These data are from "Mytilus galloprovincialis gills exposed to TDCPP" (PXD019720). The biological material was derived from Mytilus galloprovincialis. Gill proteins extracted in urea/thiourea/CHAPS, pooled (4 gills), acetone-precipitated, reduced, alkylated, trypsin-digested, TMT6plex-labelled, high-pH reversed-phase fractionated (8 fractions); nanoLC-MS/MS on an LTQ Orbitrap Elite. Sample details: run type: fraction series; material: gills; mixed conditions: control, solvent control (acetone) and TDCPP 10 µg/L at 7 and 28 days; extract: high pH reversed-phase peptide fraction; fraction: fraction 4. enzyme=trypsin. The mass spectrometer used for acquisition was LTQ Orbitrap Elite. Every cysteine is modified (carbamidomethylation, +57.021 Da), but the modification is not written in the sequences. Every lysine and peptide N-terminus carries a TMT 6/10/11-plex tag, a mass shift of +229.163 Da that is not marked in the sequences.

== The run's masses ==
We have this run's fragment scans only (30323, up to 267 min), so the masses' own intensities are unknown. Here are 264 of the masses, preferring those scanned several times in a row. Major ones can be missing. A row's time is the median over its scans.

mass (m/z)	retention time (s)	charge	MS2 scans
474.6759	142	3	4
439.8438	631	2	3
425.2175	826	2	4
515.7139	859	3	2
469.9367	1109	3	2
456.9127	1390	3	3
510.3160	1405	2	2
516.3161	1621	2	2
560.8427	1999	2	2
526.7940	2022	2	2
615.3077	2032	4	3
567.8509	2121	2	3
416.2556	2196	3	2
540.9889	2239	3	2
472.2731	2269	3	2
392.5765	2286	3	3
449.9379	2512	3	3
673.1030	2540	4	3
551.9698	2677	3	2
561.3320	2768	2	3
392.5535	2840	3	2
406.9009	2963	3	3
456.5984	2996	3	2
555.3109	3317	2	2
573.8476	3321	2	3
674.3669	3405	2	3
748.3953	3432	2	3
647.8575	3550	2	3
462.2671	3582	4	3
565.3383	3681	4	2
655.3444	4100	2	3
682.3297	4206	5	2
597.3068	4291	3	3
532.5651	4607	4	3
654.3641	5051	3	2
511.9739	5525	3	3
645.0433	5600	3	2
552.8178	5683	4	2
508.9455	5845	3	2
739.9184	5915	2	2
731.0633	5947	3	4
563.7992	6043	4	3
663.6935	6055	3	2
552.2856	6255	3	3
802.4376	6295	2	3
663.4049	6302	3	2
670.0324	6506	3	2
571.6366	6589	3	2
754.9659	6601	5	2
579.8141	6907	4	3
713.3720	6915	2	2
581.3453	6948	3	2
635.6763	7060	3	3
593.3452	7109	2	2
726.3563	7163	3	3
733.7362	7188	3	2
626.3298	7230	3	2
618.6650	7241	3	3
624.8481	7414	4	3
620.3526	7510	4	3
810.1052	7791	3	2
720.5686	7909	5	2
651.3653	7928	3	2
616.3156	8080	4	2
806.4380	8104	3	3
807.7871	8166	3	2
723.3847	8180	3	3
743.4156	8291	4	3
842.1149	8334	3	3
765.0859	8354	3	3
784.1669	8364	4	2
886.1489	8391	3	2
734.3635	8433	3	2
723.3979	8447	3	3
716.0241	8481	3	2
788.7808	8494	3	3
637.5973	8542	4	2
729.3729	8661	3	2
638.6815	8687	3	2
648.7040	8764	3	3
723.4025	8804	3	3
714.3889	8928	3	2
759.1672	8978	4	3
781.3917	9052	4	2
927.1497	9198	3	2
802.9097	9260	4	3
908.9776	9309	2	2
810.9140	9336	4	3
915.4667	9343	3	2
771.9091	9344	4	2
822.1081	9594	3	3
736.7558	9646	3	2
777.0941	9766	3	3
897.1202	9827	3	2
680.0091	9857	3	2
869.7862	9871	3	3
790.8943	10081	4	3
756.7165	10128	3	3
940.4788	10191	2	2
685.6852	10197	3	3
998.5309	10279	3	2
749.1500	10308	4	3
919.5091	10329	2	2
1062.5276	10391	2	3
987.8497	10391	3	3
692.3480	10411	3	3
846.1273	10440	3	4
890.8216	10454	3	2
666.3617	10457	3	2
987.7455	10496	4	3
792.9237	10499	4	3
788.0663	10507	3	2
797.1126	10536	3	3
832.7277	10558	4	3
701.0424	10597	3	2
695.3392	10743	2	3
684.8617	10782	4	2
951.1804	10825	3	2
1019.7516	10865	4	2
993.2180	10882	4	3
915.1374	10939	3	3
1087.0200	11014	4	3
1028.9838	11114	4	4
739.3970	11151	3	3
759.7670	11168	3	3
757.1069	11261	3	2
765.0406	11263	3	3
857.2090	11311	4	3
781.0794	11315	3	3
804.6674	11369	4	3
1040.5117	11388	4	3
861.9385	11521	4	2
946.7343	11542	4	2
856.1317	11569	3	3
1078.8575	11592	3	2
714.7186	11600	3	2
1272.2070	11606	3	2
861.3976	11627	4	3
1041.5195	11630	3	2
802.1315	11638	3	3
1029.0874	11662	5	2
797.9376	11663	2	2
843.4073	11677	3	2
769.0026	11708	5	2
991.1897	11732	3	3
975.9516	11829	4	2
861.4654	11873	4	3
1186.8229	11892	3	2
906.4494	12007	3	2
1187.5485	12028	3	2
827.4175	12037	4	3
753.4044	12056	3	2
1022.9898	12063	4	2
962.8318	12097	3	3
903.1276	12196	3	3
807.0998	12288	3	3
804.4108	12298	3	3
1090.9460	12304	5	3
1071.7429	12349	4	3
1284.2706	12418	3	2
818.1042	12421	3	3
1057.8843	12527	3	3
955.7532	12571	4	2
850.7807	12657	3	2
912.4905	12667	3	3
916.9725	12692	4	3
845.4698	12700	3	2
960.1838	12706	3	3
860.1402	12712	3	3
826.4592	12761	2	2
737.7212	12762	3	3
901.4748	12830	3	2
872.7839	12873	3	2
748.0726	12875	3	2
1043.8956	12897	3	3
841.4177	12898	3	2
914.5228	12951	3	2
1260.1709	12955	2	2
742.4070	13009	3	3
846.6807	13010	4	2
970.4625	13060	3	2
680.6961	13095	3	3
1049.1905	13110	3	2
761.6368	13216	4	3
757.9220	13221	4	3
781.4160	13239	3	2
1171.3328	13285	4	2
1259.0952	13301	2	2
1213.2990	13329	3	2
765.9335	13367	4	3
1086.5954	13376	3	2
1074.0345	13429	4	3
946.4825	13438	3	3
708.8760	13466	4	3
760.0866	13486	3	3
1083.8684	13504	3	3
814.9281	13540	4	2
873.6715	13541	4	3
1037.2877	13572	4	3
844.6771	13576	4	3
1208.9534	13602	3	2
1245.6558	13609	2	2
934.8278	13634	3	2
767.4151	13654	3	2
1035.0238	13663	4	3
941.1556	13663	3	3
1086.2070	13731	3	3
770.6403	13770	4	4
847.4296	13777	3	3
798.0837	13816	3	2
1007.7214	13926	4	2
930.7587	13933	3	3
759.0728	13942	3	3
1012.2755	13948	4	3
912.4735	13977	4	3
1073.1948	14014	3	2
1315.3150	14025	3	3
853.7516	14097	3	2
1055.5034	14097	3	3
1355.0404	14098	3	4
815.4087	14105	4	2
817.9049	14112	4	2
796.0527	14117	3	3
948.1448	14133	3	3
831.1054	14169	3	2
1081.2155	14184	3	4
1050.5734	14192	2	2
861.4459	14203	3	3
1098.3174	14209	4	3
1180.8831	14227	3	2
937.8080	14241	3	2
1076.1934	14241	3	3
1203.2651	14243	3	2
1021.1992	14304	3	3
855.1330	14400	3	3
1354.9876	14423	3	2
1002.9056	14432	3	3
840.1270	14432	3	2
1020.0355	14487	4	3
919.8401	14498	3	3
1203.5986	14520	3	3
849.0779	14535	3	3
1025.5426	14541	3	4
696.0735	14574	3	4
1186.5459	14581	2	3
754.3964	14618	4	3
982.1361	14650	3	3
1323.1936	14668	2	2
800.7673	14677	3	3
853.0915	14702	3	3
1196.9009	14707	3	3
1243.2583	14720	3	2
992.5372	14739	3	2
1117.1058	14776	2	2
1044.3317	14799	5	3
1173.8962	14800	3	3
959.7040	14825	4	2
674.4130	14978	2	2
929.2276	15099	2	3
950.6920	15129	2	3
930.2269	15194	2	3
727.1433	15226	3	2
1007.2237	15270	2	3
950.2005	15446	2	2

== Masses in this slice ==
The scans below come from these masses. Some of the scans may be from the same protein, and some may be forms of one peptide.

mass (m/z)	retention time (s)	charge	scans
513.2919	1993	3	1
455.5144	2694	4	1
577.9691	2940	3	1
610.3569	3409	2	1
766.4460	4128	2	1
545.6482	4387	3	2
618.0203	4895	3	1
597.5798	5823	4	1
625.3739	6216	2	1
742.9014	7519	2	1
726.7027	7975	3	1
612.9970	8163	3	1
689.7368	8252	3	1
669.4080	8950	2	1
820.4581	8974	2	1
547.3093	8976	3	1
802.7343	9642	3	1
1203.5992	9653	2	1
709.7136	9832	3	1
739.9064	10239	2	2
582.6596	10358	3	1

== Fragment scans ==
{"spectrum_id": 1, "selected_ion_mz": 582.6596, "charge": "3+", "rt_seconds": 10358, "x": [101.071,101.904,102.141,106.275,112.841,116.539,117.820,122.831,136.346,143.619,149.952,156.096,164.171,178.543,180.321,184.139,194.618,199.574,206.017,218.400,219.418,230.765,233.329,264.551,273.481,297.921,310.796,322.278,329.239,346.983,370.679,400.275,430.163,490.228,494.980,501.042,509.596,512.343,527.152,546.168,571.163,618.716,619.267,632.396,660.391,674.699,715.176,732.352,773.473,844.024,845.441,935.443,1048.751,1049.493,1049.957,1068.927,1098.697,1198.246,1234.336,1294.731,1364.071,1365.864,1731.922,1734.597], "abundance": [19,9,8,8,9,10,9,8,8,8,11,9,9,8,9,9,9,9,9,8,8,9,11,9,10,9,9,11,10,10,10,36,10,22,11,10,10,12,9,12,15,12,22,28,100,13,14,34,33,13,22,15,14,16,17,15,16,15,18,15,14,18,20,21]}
Best match: VAPYLQLIEGEER
Match confidence: 99%
From: Uncharacterized protein (MGAL_10B032993, A0A8B6FF49)
Assigned peaks: 101.071 -> immonium Q, 329.239 -> b1, 400.275 -> b2, 490.228 -> y4, 619.267 -> y5, 632.396 -> a4, 660.391 -> b4, 732.352 -> y6, 773.473 -> b5, 845.441 -> y7

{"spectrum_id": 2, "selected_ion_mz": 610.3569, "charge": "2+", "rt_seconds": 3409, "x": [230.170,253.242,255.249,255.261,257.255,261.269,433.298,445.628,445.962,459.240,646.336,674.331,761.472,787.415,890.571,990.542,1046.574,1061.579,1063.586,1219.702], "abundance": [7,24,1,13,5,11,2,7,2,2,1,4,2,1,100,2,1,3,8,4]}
Best match: DNNTLGK
Match confidence: 30%
Next best: GGN[Deamidated]TNIGK, 25%
Assigned peaks under the best match: 230.170 -> tag ion, 433.298 -> y2, 459.240 -> b2, 646.336 -> a4, 674.331 -> b4, 761.472 -> y5, 787.415 -> b5, 1219.702 -> prec

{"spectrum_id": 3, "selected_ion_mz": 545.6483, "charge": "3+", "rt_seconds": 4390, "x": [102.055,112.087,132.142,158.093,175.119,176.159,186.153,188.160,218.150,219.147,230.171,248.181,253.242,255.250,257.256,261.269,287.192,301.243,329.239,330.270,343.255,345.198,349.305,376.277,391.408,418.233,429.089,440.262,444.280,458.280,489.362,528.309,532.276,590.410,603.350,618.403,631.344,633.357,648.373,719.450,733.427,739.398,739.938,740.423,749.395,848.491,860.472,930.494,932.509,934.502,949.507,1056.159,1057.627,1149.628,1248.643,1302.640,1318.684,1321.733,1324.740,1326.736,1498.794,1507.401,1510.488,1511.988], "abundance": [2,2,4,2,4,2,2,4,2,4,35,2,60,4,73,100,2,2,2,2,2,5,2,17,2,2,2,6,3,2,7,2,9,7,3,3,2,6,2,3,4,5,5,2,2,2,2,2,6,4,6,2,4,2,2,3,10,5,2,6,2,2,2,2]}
Best match: GMNVREETIK
Match confidence: 90%
From: a variant or close relative of Nacre apextrin-like protein 1 (A0A0K0PV08)
Assigned peaks: 102.055 -> immonium E, 112.087 -> immonium R-NH3, 230.171 -> tag ion, 287.192 -> b1, 376.277 -> y1, 418.233 -> b2, 489.362 -> y2, 532.276 -> b3, 590.410 -> y3, 603.350 -> a4, 631.344 -> b4, 719.450 -> y4, 848.491 -> y5

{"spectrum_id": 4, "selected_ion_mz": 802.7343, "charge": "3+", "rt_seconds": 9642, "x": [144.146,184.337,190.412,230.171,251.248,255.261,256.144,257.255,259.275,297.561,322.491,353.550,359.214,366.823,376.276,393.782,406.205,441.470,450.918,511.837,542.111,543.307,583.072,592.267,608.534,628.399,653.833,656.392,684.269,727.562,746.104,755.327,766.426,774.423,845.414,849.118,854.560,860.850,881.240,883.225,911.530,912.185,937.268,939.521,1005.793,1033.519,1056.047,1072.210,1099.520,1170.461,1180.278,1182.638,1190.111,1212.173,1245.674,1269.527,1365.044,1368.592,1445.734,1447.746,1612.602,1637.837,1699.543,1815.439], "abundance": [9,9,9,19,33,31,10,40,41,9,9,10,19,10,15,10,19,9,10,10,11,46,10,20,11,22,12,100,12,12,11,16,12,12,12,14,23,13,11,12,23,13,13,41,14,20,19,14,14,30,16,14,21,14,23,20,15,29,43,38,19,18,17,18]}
Best match: AQNLPWVVVGDENYGEGSSR
Match confidence: 90%
From: Aconitate hydratase, mitochondrial (MGAL_10B008954, A0A8B6CGZ3)
Assigned peaks: 230.171 -> tag ion, 406.205 -> y4, 543.307 -> b3, 592.267 -> y6, 628.399 -> a4, 656.392 -> b4, 755.327 -> y7, 911.530 -> a6, 939.521 -> b6, 1170.461 -> y11, 1269.527 -> y12, 1368.592 -> y13

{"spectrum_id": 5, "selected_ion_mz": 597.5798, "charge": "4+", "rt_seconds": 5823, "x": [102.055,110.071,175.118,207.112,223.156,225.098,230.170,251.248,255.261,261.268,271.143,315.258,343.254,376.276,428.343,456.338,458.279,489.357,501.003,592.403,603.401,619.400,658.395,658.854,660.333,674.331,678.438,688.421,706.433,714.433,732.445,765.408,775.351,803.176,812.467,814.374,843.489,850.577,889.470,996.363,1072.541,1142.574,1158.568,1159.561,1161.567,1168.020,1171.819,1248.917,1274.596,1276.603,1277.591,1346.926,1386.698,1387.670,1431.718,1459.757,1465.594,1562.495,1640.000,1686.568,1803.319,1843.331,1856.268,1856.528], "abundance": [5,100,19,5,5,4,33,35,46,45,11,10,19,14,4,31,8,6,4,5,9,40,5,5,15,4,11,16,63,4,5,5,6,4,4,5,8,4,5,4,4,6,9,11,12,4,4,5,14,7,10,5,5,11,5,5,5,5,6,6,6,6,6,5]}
Best match: ILYSHIDSPKDQEVER
Match confidence: 99%
From: Aconitate hydratase, mitochondrial (MGAL_10B008954, A0A8B6CGZ3)
Assigned peaks: 102.055 -> immonium E, 110.071 -> immonium H, 175.118 -> y1, 225.098 -> int. SH, 230.170 -> tag ion, 315.258 -> a1, 343.254 -> b1, 428.343 -> a2, 456.338 -> b2, 619.400 -> b3, 658.854 -> y9^2, 660.333 -> y5, 678.438 -> a4, 688.421 -> b4-H2O, 706.433 -> b4, 775.351 -> y6, 843.489 -> b5, 1431.718 -> y10

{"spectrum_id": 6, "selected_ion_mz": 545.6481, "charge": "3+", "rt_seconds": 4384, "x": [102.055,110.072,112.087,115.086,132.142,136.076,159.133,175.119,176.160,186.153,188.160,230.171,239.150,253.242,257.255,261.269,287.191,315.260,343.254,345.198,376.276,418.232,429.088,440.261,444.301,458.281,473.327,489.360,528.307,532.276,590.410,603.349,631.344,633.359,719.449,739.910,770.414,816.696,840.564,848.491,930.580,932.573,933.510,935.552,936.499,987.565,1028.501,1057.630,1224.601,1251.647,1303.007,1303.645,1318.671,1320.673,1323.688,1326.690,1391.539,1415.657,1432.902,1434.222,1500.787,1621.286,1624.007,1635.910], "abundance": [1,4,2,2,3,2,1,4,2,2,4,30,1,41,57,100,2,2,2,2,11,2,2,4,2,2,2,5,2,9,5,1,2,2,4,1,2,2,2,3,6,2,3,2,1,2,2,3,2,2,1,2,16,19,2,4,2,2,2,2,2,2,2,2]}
Same precursor as scan 3 and at about the same time. Shared peaks include scan 3's b2, b3, b4, y1, y2, y3, y4 and y5.
Best match: GMNVREETIK
Match confidence: 90%
From: a variant or close relative of Nacre apextrin-like protein 1 (A0A0K0PV08)
Assigned peaks: 102.055 -> immonium E, 112.087 -> immonium R-NH3, 230.171 -> tag ion, 287.191 -> b1, 376.276 -> y1, 418.232 -> b2, 489.360 -> y2, 532.276 -> b3, 590.410 -> y3, 603.349 -> a4, 631.344 -> b4, 719.449 -> y4, 770.414 -> b5-NH3, 848.491 -> y5, 987.565 -> y6-NH3, 1028.501 -> b7-NH3

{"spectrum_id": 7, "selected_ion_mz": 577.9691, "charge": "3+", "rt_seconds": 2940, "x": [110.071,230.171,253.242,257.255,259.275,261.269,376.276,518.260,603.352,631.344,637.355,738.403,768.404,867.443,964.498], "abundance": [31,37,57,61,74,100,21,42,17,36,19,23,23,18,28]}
Best match: QCLHPETCTK
Match confidence: 99%
From: Epithelial splicing regulatory protein 1/2 (MGAL_10B028398, A0A8B6F6B0)
Assigned peaks: 110.071 -> immonium H, 230.171 -> tag ion, 376.276 -> y1, 518.260 -> b2, 603.352 -> a3, 631.344 -> b3, 637.355 -> y3, 738.403 -> y4, 768.404 -> b4, 867.443 -> y5, 964.498 -> y6

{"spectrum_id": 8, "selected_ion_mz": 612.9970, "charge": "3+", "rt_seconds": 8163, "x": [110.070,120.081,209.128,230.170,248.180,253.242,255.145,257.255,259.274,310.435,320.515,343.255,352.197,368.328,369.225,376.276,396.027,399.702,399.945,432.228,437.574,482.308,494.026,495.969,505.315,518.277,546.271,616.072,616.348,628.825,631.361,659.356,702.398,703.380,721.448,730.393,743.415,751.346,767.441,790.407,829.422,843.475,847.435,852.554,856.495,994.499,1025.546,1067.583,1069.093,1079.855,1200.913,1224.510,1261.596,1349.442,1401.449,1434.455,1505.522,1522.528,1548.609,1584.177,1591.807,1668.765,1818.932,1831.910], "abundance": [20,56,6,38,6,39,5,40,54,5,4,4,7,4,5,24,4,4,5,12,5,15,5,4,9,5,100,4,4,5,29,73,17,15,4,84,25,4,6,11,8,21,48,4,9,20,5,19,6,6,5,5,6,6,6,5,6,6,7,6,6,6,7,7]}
Best match: DSNLALFGSDT[Dehydrated]EK
Match confidence: 60%
Next best: DSNLALFGSD[Dehydrated]TEK, 25%
From: Actin-modulator (MGAL_10B052904, A0A8B6HHG6)
Assigned peaks under the best match: 120.081 -> immonium F, 230.170 -> tag ion, 352.197 -> y4^2, 376.276 -> y1, 432.228 -> b2, 505.315 -> y2, 518.277 -> a3, 546.271 -> b3, 631.361 -> a4, 659.356 -> b4, 702.398 -> a5, 703.380 -> y4, 730.393 -> b5, 790.407 -> y5, 829.422 -> y6-H2O, 843.475 -> b6, 847.435 -> y6, 994.499 -> y7

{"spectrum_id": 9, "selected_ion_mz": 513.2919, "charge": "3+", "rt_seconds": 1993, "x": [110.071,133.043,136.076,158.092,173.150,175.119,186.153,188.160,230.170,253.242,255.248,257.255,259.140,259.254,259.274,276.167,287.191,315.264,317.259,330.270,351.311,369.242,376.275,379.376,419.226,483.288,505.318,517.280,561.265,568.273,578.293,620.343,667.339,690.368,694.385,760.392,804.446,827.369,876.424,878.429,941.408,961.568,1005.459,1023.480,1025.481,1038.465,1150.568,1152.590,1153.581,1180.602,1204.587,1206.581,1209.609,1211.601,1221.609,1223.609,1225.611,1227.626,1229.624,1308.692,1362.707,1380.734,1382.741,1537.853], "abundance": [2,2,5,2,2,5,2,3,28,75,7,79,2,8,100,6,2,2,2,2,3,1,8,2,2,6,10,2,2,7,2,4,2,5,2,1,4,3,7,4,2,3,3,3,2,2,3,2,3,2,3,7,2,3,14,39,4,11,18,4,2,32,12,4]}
Best match: GCNKDEK
Match confidence: 90%
From: Actin-modulator (MGAL_10B052904, A0A8B6HHG6)
Assigned peaks: 133.043 -> immonium C(cam), 230.170 -> tag ion, 287.191 -> b1, 376.275 -> y1, 419.226 -> a2, 505.318 -> y2, 517.280 -> b5^2, 561.265 -> b3, 620.343 -> y3, 1537.853 -> prec

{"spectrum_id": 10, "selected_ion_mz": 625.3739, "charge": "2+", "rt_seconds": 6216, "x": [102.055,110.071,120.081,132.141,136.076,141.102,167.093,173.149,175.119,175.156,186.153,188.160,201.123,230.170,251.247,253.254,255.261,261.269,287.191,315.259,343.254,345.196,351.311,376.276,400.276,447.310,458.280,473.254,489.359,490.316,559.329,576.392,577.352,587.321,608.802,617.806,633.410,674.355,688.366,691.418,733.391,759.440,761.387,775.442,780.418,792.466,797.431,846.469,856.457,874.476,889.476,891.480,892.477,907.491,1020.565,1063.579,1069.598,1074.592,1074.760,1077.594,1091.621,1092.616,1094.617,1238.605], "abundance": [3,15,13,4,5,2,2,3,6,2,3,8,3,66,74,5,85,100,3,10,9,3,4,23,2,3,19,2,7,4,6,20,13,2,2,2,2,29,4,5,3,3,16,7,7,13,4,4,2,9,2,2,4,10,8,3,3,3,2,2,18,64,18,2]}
Best match: LDTDSLK
Match confidence: 95%
From: Coiled-coil domain-containing protein 39 (MGAL_10B087466, A0A8B6DXB5)
Assigned peaks: 230.170 -> tag ion, 315.259 -> a1, 343.254 -> b1, 376.276 -> y1, 458.280 -> b2, 489.359 -> y2, 559.329 -> b3, 576.392 -> y3, 674.355 -> b4, 691.418 -> y4, 733.391 -> a5, 761.387 -> b5, 775.442 -> y5-NH3, 792.466 -> y5, 856.457 -> b6-H2O, 874.476 -> b6, 889.476 -> y6-H2O, 907.491 -> y6

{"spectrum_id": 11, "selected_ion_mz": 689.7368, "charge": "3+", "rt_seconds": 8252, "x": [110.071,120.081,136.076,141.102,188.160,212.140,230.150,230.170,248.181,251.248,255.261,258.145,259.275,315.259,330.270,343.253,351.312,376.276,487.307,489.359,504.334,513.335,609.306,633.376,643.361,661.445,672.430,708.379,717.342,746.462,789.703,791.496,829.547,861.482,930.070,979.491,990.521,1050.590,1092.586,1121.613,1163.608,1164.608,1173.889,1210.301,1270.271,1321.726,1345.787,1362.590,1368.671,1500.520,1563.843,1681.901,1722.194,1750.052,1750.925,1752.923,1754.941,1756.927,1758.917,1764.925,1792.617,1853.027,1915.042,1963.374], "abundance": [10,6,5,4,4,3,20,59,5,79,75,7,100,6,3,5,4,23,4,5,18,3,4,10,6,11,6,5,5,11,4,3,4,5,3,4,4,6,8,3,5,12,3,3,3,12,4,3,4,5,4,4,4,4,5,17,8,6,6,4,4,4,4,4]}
Best match: IKEFTEDLEQK
Match confidence: 99%
From: Coiled-coil domain-containing protein 39 (MGAL_10B087466, A0A8B6DXB5)
Assigned peaks: 120.081 -> immonium F, 230.170 -> tag ion, 315.259 -> a1, 343.253 -> b1, 376.276 -> y1, 487.307 -> y2-NH3, 504.334 -> y2, 633.376 -> y3, 746.462 -> y4, 829.547 -> b3, 861.482 -> y5, 990.521 -> y6, 1321.726 -> b7, 1563.843 -> b9

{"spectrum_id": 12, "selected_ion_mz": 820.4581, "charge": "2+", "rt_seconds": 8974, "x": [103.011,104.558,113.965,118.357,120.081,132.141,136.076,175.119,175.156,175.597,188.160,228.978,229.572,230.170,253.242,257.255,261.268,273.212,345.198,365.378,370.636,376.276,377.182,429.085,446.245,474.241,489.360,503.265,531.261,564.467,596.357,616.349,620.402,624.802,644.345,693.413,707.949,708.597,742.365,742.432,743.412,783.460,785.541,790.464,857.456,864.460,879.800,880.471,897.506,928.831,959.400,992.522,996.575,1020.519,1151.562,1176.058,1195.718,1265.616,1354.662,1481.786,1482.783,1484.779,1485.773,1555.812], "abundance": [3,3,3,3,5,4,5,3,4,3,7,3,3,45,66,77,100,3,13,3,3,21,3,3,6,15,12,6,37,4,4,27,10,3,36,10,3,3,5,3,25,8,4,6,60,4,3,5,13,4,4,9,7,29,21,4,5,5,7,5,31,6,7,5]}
Best match: DEGIVNYMIK
Match confidence: 99%
From: Protein disulfide-isomerase (MGAL_10B042352, A0A8B6BL85)
Assigned peaks: 136.076 -> immonium Y, 230.170 -> tag ion, 345.198 -> b1, 376.276 -> y1, 377.182 -> int. VNY, 446.245 -> a2, 474.241 -> b2, 489.360 -> y2, 503.265 -> a3, 531.261 -> b3, 616.349 -> a4, 620.402 -> y3, 644.345 -> b4, 743.412 -> b5, 783.460 -> y4, 857.456 -> b6, 897.506 -> y5, 992.522 -> a7, 996.575 -> y6, 1020.519 -> b7, 1151.562 -> b8

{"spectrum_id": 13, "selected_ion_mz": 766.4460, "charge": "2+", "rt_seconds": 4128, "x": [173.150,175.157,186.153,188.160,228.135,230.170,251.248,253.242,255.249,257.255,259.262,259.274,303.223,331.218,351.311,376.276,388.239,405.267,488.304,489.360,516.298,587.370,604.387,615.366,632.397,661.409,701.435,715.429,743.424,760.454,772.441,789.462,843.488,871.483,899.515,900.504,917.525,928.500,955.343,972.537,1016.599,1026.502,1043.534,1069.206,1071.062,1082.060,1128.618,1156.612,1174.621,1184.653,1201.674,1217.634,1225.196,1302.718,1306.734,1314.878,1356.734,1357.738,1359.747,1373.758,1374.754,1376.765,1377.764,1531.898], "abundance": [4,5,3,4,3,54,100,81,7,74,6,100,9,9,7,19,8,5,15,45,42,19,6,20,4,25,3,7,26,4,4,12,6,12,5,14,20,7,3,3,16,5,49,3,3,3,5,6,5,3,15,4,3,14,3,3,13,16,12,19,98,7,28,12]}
Best match: TGQVQQGDLK
Match confidence: 99%
From: Actin-modulator (MGAL_10B052904, A0A8B6HHG6)
Assigned peaks: 230.170 -> tag ion, 303.223 -> a1, 331.218 -> b1, 376.276 -> y1, 388.239 -> b2, 488.304 -> a3, 489.360 -> y2, 516.298 -> b3, 587.370 -> a4, 604.387 -> y3, 615.366 -> b4, 661.409 -> y4, 715.429 -> a5, 743.424 -> b5, 772.441 -> y5-NH3, 789.462 -> y5, 843.488 -> a6, 871.483 -> b6, 899.515 -> y6-H2O, 900.504 -> y6-NH3, 917.525 -> y6, 928.500 -> b7, 1016.599 -> y7, 1026.502 -> b8-NH3, 1043.534 -> b8, 1128.618 -> a9, 1156.612 -> b9, 1184.653 -> y9-NH3, 1201.674 -> y9

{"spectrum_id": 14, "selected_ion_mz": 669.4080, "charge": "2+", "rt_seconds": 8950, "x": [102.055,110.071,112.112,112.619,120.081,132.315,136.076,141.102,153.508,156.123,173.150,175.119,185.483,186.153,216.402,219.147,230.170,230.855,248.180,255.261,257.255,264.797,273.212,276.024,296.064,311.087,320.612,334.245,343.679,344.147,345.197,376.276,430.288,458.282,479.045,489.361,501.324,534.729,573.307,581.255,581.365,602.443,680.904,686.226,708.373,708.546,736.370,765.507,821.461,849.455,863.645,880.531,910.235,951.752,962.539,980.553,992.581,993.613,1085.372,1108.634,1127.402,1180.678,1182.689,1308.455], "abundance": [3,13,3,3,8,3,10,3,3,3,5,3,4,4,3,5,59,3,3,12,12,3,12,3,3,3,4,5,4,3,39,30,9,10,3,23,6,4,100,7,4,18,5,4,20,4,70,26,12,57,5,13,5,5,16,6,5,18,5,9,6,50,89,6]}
Best match: DIDYLLK
Match confidence: 99%
From: Cubilin (MGAL_10B031427, A0A8B6HKI1)
Assigned peaks: 136.076 -> immonium Y, 230.170 -> tag ion, 345.197 -> b1, 376.276 -> y1, 430.288 -> a2, 458.282 -> b2, 489.361 -> y2, 573.307 -> b3, 602.443 -> y3, 708.373 -> a4, 736.370 -> b4, 765.507 -> y4, 821.461 -> a5, 849.455 -> b5, 880.531 -> y5, 962.539 -> b6, 993.613 -> y6

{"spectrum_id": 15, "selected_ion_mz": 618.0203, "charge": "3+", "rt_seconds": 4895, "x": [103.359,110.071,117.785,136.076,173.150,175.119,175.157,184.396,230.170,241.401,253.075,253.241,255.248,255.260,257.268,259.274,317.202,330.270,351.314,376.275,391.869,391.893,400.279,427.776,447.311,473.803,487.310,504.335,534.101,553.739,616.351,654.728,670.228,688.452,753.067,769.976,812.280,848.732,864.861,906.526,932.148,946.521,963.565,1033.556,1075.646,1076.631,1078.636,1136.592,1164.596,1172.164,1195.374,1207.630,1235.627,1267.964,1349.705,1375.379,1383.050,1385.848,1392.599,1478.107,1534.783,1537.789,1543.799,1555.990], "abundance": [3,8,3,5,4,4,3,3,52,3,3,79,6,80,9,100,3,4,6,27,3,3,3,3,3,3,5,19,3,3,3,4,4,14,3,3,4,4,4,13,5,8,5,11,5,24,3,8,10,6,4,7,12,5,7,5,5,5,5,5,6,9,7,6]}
Best match: KDEDSMAIQK
Match confidence: 99%
From: Coiled-coil domain-containing protein 39 (MGAL_10B087466, A0A8B6DXB5)
Assigned peaks: 230.170 -> tag ion, 376.275 -> y1, 487.310 -> y2-NH3, 504.335 -> y2, 688.452 -> y4, 906.526 -> y6, 946.521 -> b4, 1033.556 -> b5, 1136.592 -> a6, 1164.596 -> b6, 1207.630 -> a7, 1235.627 -> b7

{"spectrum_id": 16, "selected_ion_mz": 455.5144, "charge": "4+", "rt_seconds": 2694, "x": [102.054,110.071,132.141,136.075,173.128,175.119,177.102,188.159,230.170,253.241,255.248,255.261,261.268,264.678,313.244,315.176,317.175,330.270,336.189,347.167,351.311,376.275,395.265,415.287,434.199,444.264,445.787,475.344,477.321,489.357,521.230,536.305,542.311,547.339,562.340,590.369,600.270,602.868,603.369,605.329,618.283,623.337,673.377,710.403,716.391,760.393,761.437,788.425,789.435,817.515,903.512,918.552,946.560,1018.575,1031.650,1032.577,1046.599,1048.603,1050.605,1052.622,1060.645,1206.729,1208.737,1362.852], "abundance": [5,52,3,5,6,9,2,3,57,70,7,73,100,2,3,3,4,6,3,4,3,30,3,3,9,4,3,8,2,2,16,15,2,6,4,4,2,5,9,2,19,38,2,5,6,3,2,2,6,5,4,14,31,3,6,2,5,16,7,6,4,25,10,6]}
Best match: KTEELHSCK
Match confidence: 99%
From: Coiled-coil domain-containing protein 39 (MGAL_10B087466, A0A8B6DXB5)
Assigned peaks: 102.054 -> immonium E, 110.071 -> immonium H, 230.170 -> tag ion, 376.275 -> y1, 536.305 -> y2, 605.329 -> y3-H2O, 623.337 -> y3, 760.393 -> y4, 817.515 -> b3, 946.560 -> b4

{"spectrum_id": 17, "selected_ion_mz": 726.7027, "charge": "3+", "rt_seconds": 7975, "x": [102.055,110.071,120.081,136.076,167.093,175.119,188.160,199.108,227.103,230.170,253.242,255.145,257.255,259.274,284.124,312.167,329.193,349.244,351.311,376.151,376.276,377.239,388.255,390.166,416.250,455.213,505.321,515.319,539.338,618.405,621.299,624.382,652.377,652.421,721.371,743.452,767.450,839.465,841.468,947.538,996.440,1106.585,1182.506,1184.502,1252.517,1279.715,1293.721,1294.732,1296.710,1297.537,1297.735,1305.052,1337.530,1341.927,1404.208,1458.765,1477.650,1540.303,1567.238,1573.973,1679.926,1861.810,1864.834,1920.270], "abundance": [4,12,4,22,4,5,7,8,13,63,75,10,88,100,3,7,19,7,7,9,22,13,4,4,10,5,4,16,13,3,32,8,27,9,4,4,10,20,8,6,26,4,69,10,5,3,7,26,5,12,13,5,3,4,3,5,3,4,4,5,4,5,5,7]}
Best match: FFKN[Deamidated]GEPYDYEGPR
Match confidence: 55%
From: Protein disulfide-isomerase (MGAL_10B042352, A0A8B6BL85), if the peptide is right
Assigned peaks: 102.055 -> immonium E, 120.081 -> immonium F, 136.076 -> immonium Y, 175.119 -> y1, 230.170 -> tag ion, 255.145 -> y2-NH3, 284.124 -> int. GEP, 312.167 -> y3-NH3, 329.193 -> y3, 349.244 -> a1, 376.151 -> int. PYD, 377.239 -> b1, 390.166 -> int. EPY, 621.299 -> y5, 996.440 -> y8, 1182.506 -> y10, 1279.715 -> b7, 1297.537 -> y11

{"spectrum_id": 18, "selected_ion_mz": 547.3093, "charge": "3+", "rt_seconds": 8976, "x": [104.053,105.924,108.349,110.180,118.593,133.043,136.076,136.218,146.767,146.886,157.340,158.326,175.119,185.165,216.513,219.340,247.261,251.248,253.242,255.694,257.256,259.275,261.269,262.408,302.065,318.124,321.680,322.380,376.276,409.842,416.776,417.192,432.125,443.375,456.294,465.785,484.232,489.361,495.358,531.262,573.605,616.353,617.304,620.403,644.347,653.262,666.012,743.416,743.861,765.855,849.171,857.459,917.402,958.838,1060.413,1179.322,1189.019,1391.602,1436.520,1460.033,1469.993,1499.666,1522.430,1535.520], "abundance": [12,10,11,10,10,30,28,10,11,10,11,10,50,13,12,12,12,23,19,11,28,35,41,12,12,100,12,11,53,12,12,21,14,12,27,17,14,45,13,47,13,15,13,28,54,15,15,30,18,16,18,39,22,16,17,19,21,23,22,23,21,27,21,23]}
Same neutral mass as scan 12, at another charge and at about the same time. Shared peaks include that scan's b3, b4, b5, b6, y1, y2 and y3.
Best match: DEGIVNYMIK
Match confidence: 99%
From: Protein disulfide-isomerase (MGAL_10B042352, A0A8B6BL85)
Assigned peaks: 104.053 -> immonium M, 136.076 -> immonium Y, 376.276 -> y1, 489.361 -> y2, 531.262 -> b3, 616.353 -> a4, 620.403 -> y3, 644.347 -> b4, 743.416 -> b5, 857.459 -> b6

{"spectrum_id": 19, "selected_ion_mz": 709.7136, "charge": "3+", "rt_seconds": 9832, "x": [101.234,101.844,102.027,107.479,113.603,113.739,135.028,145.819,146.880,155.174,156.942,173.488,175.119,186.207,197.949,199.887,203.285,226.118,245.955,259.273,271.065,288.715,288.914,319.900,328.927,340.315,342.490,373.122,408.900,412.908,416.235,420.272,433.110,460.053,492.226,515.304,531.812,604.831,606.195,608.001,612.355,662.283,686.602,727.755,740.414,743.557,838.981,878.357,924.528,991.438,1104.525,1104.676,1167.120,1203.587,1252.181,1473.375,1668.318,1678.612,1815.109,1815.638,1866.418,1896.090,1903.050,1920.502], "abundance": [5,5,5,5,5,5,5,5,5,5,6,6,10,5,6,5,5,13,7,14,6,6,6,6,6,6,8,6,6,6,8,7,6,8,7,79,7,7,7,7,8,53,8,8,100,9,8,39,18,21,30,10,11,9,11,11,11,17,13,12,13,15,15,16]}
Best match: ADVPQIAVIITDGNSNDR
Match confidence: 99%
From: Shell nacre collagen-like protein 1 (A0A0K0PUP6)
Assigned peaks: 175.119 -> y1, 226.118 -> int. PQ, 416.235 -> b2, 515.304 -> b3, 612.355 -> b4, 662.283 -> y6, 740.414 -> b5, 878.357 -> y8, 924.528 -> b7, 991.438 -> y9, 1104.525 -> y10, 1203.587 -> y11

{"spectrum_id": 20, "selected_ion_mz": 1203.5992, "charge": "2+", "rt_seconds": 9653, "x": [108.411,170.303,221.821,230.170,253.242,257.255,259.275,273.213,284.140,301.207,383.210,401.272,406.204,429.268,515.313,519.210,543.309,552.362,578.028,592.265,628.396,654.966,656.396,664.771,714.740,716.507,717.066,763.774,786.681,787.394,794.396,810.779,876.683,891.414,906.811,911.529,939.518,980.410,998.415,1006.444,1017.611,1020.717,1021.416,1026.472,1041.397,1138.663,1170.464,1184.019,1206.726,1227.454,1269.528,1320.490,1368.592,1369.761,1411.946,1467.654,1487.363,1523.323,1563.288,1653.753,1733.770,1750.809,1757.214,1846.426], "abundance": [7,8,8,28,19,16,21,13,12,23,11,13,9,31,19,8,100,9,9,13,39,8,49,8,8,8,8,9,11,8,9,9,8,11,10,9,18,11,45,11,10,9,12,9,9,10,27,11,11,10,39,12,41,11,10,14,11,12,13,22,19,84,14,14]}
Same neutral mass as scan 4, at another charge and at about the same time. Shared peaks include scan 4's b3, b4, b6, y4, y6, y11, y12 and y13.
Best match: AQNLPWVVVGDENYGEGSSR
Match confidence: 99%
From: Aconitate hydratase, mitochondrial (MGAL_10B008954, A0A8B6CGZ3)
Assigned peaks: 230.170 -> tag ion, 273.213 -> a1, 284.140 -> int. PW, 301.207 -> b1, 383.210 -> int. PWV, 401.272 -> a2, 406.204 -> y4, 429.268 -> b2, 515.313 -> a3, 543.309 -> b3, 592.265 -> y6, 628.396 -> a4, 656.396 -> b4, 911.529 -> a6, 939.518 -> b6, 980.410 -> y9-H2O, 998.415 -> y9, 1170.464 -> y11, 1269.528 -> y12, 1368.592 -> y13, 1467.654 -> y14, 1653.753 -> y15, 1733.770 -> y16-NH3, 1750.809 -> y16

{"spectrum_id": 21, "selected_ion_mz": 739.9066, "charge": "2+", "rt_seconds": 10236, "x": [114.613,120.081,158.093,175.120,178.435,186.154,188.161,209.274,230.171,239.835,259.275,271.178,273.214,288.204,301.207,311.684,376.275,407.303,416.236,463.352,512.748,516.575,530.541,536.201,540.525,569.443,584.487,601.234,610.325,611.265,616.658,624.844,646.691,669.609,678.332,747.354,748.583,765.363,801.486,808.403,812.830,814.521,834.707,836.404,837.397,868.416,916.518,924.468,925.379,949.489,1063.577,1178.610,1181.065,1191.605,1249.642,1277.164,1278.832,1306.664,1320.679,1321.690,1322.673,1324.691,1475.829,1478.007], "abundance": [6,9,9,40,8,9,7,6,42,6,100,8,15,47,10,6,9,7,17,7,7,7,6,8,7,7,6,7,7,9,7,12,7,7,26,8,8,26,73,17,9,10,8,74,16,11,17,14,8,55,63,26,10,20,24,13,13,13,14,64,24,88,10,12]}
Best match: ADFDSALLELR
Match confidence: 99%
From: Shell nacre collagen-like protein 1 (A0A0K0PUP6)
Assigned peaks: 120.081 -> immonium F, 158.093 -> y1-NH3, 175.120 -> y1, 230.171 -> tag ion, 271.178 -> y2-NH3, 273.214 -> a1, 288.204 -> y2, 301.207 -> b1, 416.236 -> b2, 678.332 -> b4, 747.354 -> b5-H2O, 765.363 -> b5, 801.486 -> y7, 808.403 -> a6, 836.404 -> b6, 916.518 -> y8, 949.489 -> b7, 1063.577 -> y9, 1178.610 -> y10, 1191.605 -> b9

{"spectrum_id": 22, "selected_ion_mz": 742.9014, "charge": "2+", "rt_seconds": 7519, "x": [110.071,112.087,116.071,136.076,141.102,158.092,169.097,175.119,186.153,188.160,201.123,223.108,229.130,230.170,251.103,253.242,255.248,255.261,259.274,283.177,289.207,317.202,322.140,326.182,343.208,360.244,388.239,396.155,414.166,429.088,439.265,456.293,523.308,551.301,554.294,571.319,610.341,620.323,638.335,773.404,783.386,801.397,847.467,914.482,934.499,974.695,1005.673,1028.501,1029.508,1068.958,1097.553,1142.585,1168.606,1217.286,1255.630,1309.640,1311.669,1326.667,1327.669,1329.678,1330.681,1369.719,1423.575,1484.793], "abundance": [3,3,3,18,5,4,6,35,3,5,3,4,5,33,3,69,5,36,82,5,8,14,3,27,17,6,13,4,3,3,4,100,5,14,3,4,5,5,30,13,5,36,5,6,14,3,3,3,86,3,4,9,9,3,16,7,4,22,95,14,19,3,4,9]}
Best match: SAYSYIDLPAR
Match confidence: 99%
From: Nacre apextrin-like protein 1 (A0A0K0PV08)
Assigned peaks: 112.087 -> immonium R-NH3, 136.076 -> immonium Y, 141.102 -> int. PA-CO, 158.092 -> y1-NH3, 169.097 -> int. PA, 175.119 -> y1, 223.108 -> int. YS-CO, 229.130 -> y2-NH3, 230.170 -> tag ion, 251.103 -> int. YS, 289.207 -> a1, 317.202 -> b1, 322.140 -> int. AYS, 326.182 -> y3-NH3, 343.208 -> y3, 360.244 -> a2, 388.239 -> b2, 396.155 -> int. YSY-H2O, 414.166 -> int. YSY, 439.265 -> y4-NH3, 456.293 -> y4, 523.308 -> a3, 551.301 -> b3, 554.294 -> y5-NH3, 571.319 -> y5, 610.341 -> a4, 620.323 -> b4-H2O, 638.335 -> b4, 773.404 -> a5, 783.386 -> b5-H2O, 801.397 -> b5, 847.467 -> y7, 914.482 -> b6, 934.499 -> y8, 1029.508 -> b7, 1097.553 -> y9, 1142.585 -> b8, 1168.606 -> y10, 1484.793 -> prec

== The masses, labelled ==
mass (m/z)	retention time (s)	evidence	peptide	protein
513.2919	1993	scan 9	GCNKDEK	Actin-modulator (A0A8B6HHG6)
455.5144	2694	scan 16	KTEELHSCK	Coiled-coil domain-containing protein 39 (A0A8B6DXB5)
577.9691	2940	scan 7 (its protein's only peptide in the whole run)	QCLHPETCTK	Epithelial splicing regulatory protein 1/2 (A0A8B6F6B0) (rests on one peptide)
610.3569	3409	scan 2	DNNTLGK (only a guess)	-
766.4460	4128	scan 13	TGQVQQGDLK	Actin-modulator (A0A8B6HHG6)
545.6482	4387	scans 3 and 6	GMNVREETIK	a variant or close relative of Nacre apextrin-like protein 1 (A0A0K0PV08)
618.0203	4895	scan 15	KDEDSMAIQK	Coiled-coil domain-containing protein 39 (A0A8B6DXB5)
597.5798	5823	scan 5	ILYSHIDSPKDQEVER	Aconitate hydratase, mitochondrial (A0A8B6CGZ3)
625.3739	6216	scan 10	LDTDSLK	Coiled-coil domain-containing protein 39 (A0A8B6DXB5)
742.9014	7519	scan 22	SAYSYIDLPAR	Nacre apextrin-like protein 1 (A0A0K0PV08)
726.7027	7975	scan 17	FFKN[Deamidated]GEPYDYEGPR (uncertain)	Protein disulfide-isomerase (A0A8B6BL85), if the peptide is right
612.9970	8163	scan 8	DSNLALFGSDT[Dehydrated]EK (site uncertain)	Actin-modulator (A0A8B6HHG6)
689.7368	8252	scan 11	IKEFTEDLEQK	Coiled-coil domain-containing protein 39 (A0A8B6DXB5)
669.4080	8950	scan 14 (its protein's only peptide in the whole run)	DIDYLLK	Cubilin (A0A8B6HKI1) (rests on one peptide)
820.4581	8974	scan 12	DEGIVNYMIK	Protein disulfide-isomerase (A0A8B6BL85)
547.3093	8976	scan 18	DEGIVNYMIK	Protein disulfide-isomerase (A0A8B6BL85)
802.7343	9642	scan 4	AQNLPWVVVGDENYGEGSSR	Aconitate hydratase, mitochondrial (A0A8B6CGZ3)
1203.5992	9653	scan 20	AQNLPWVVVGDENYGEGSSR	Aconitate hydratase, mitochondrial (A0A8B6CGZ3)
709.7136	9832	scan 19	ADVPQIAVIITDGNSNDR	Shell nacre collagen-like protein 1 (A0A0K0PUP6)
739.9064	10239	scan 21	ADFDSALLELR	Shell nacre collagen-like protein 1 (A0A0K0PUP6)
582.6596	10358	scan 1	VAPYLQLIEGEER	Uncharacterized protein (A0A8B6FF49)

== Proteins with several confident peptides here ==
- Scans 3, 6 and 22: 2 peptides of Nacre apextrin-like protein 1 (A0A0K0PV08) or of its close relatives.
- Scans 4, 5 and 20: 2 peptides of Aconitate hydratase, mitochondrial (MGAL_10B008954, A0A8B6CGZ3). These scans cover residues 71-86 and 654-673 of its 782 residues.
- Scans 8, 9 and 13: 3 peptides of Actin-modulator (MGAL_10B052904, A0A8B6HHG6). These scans cover residues 13-25, 210-216 and 295-304 of its 369 residues.
- Scans 10, 11, 15 and 16: 4 peptides of Coiled-coil domain-containing protein 39 (MGAL_10B087466, A0A8B6DXB5). These scans cover residues 156-165, 408-416, 443-449 and 487-497 of its 1282 residues.
- Scans 19 and 21: 2 peptides of Shell nacre collagen-like protein 1 (A0A0K0PUP6). These scans cover residues 144-172 of its 180 residues.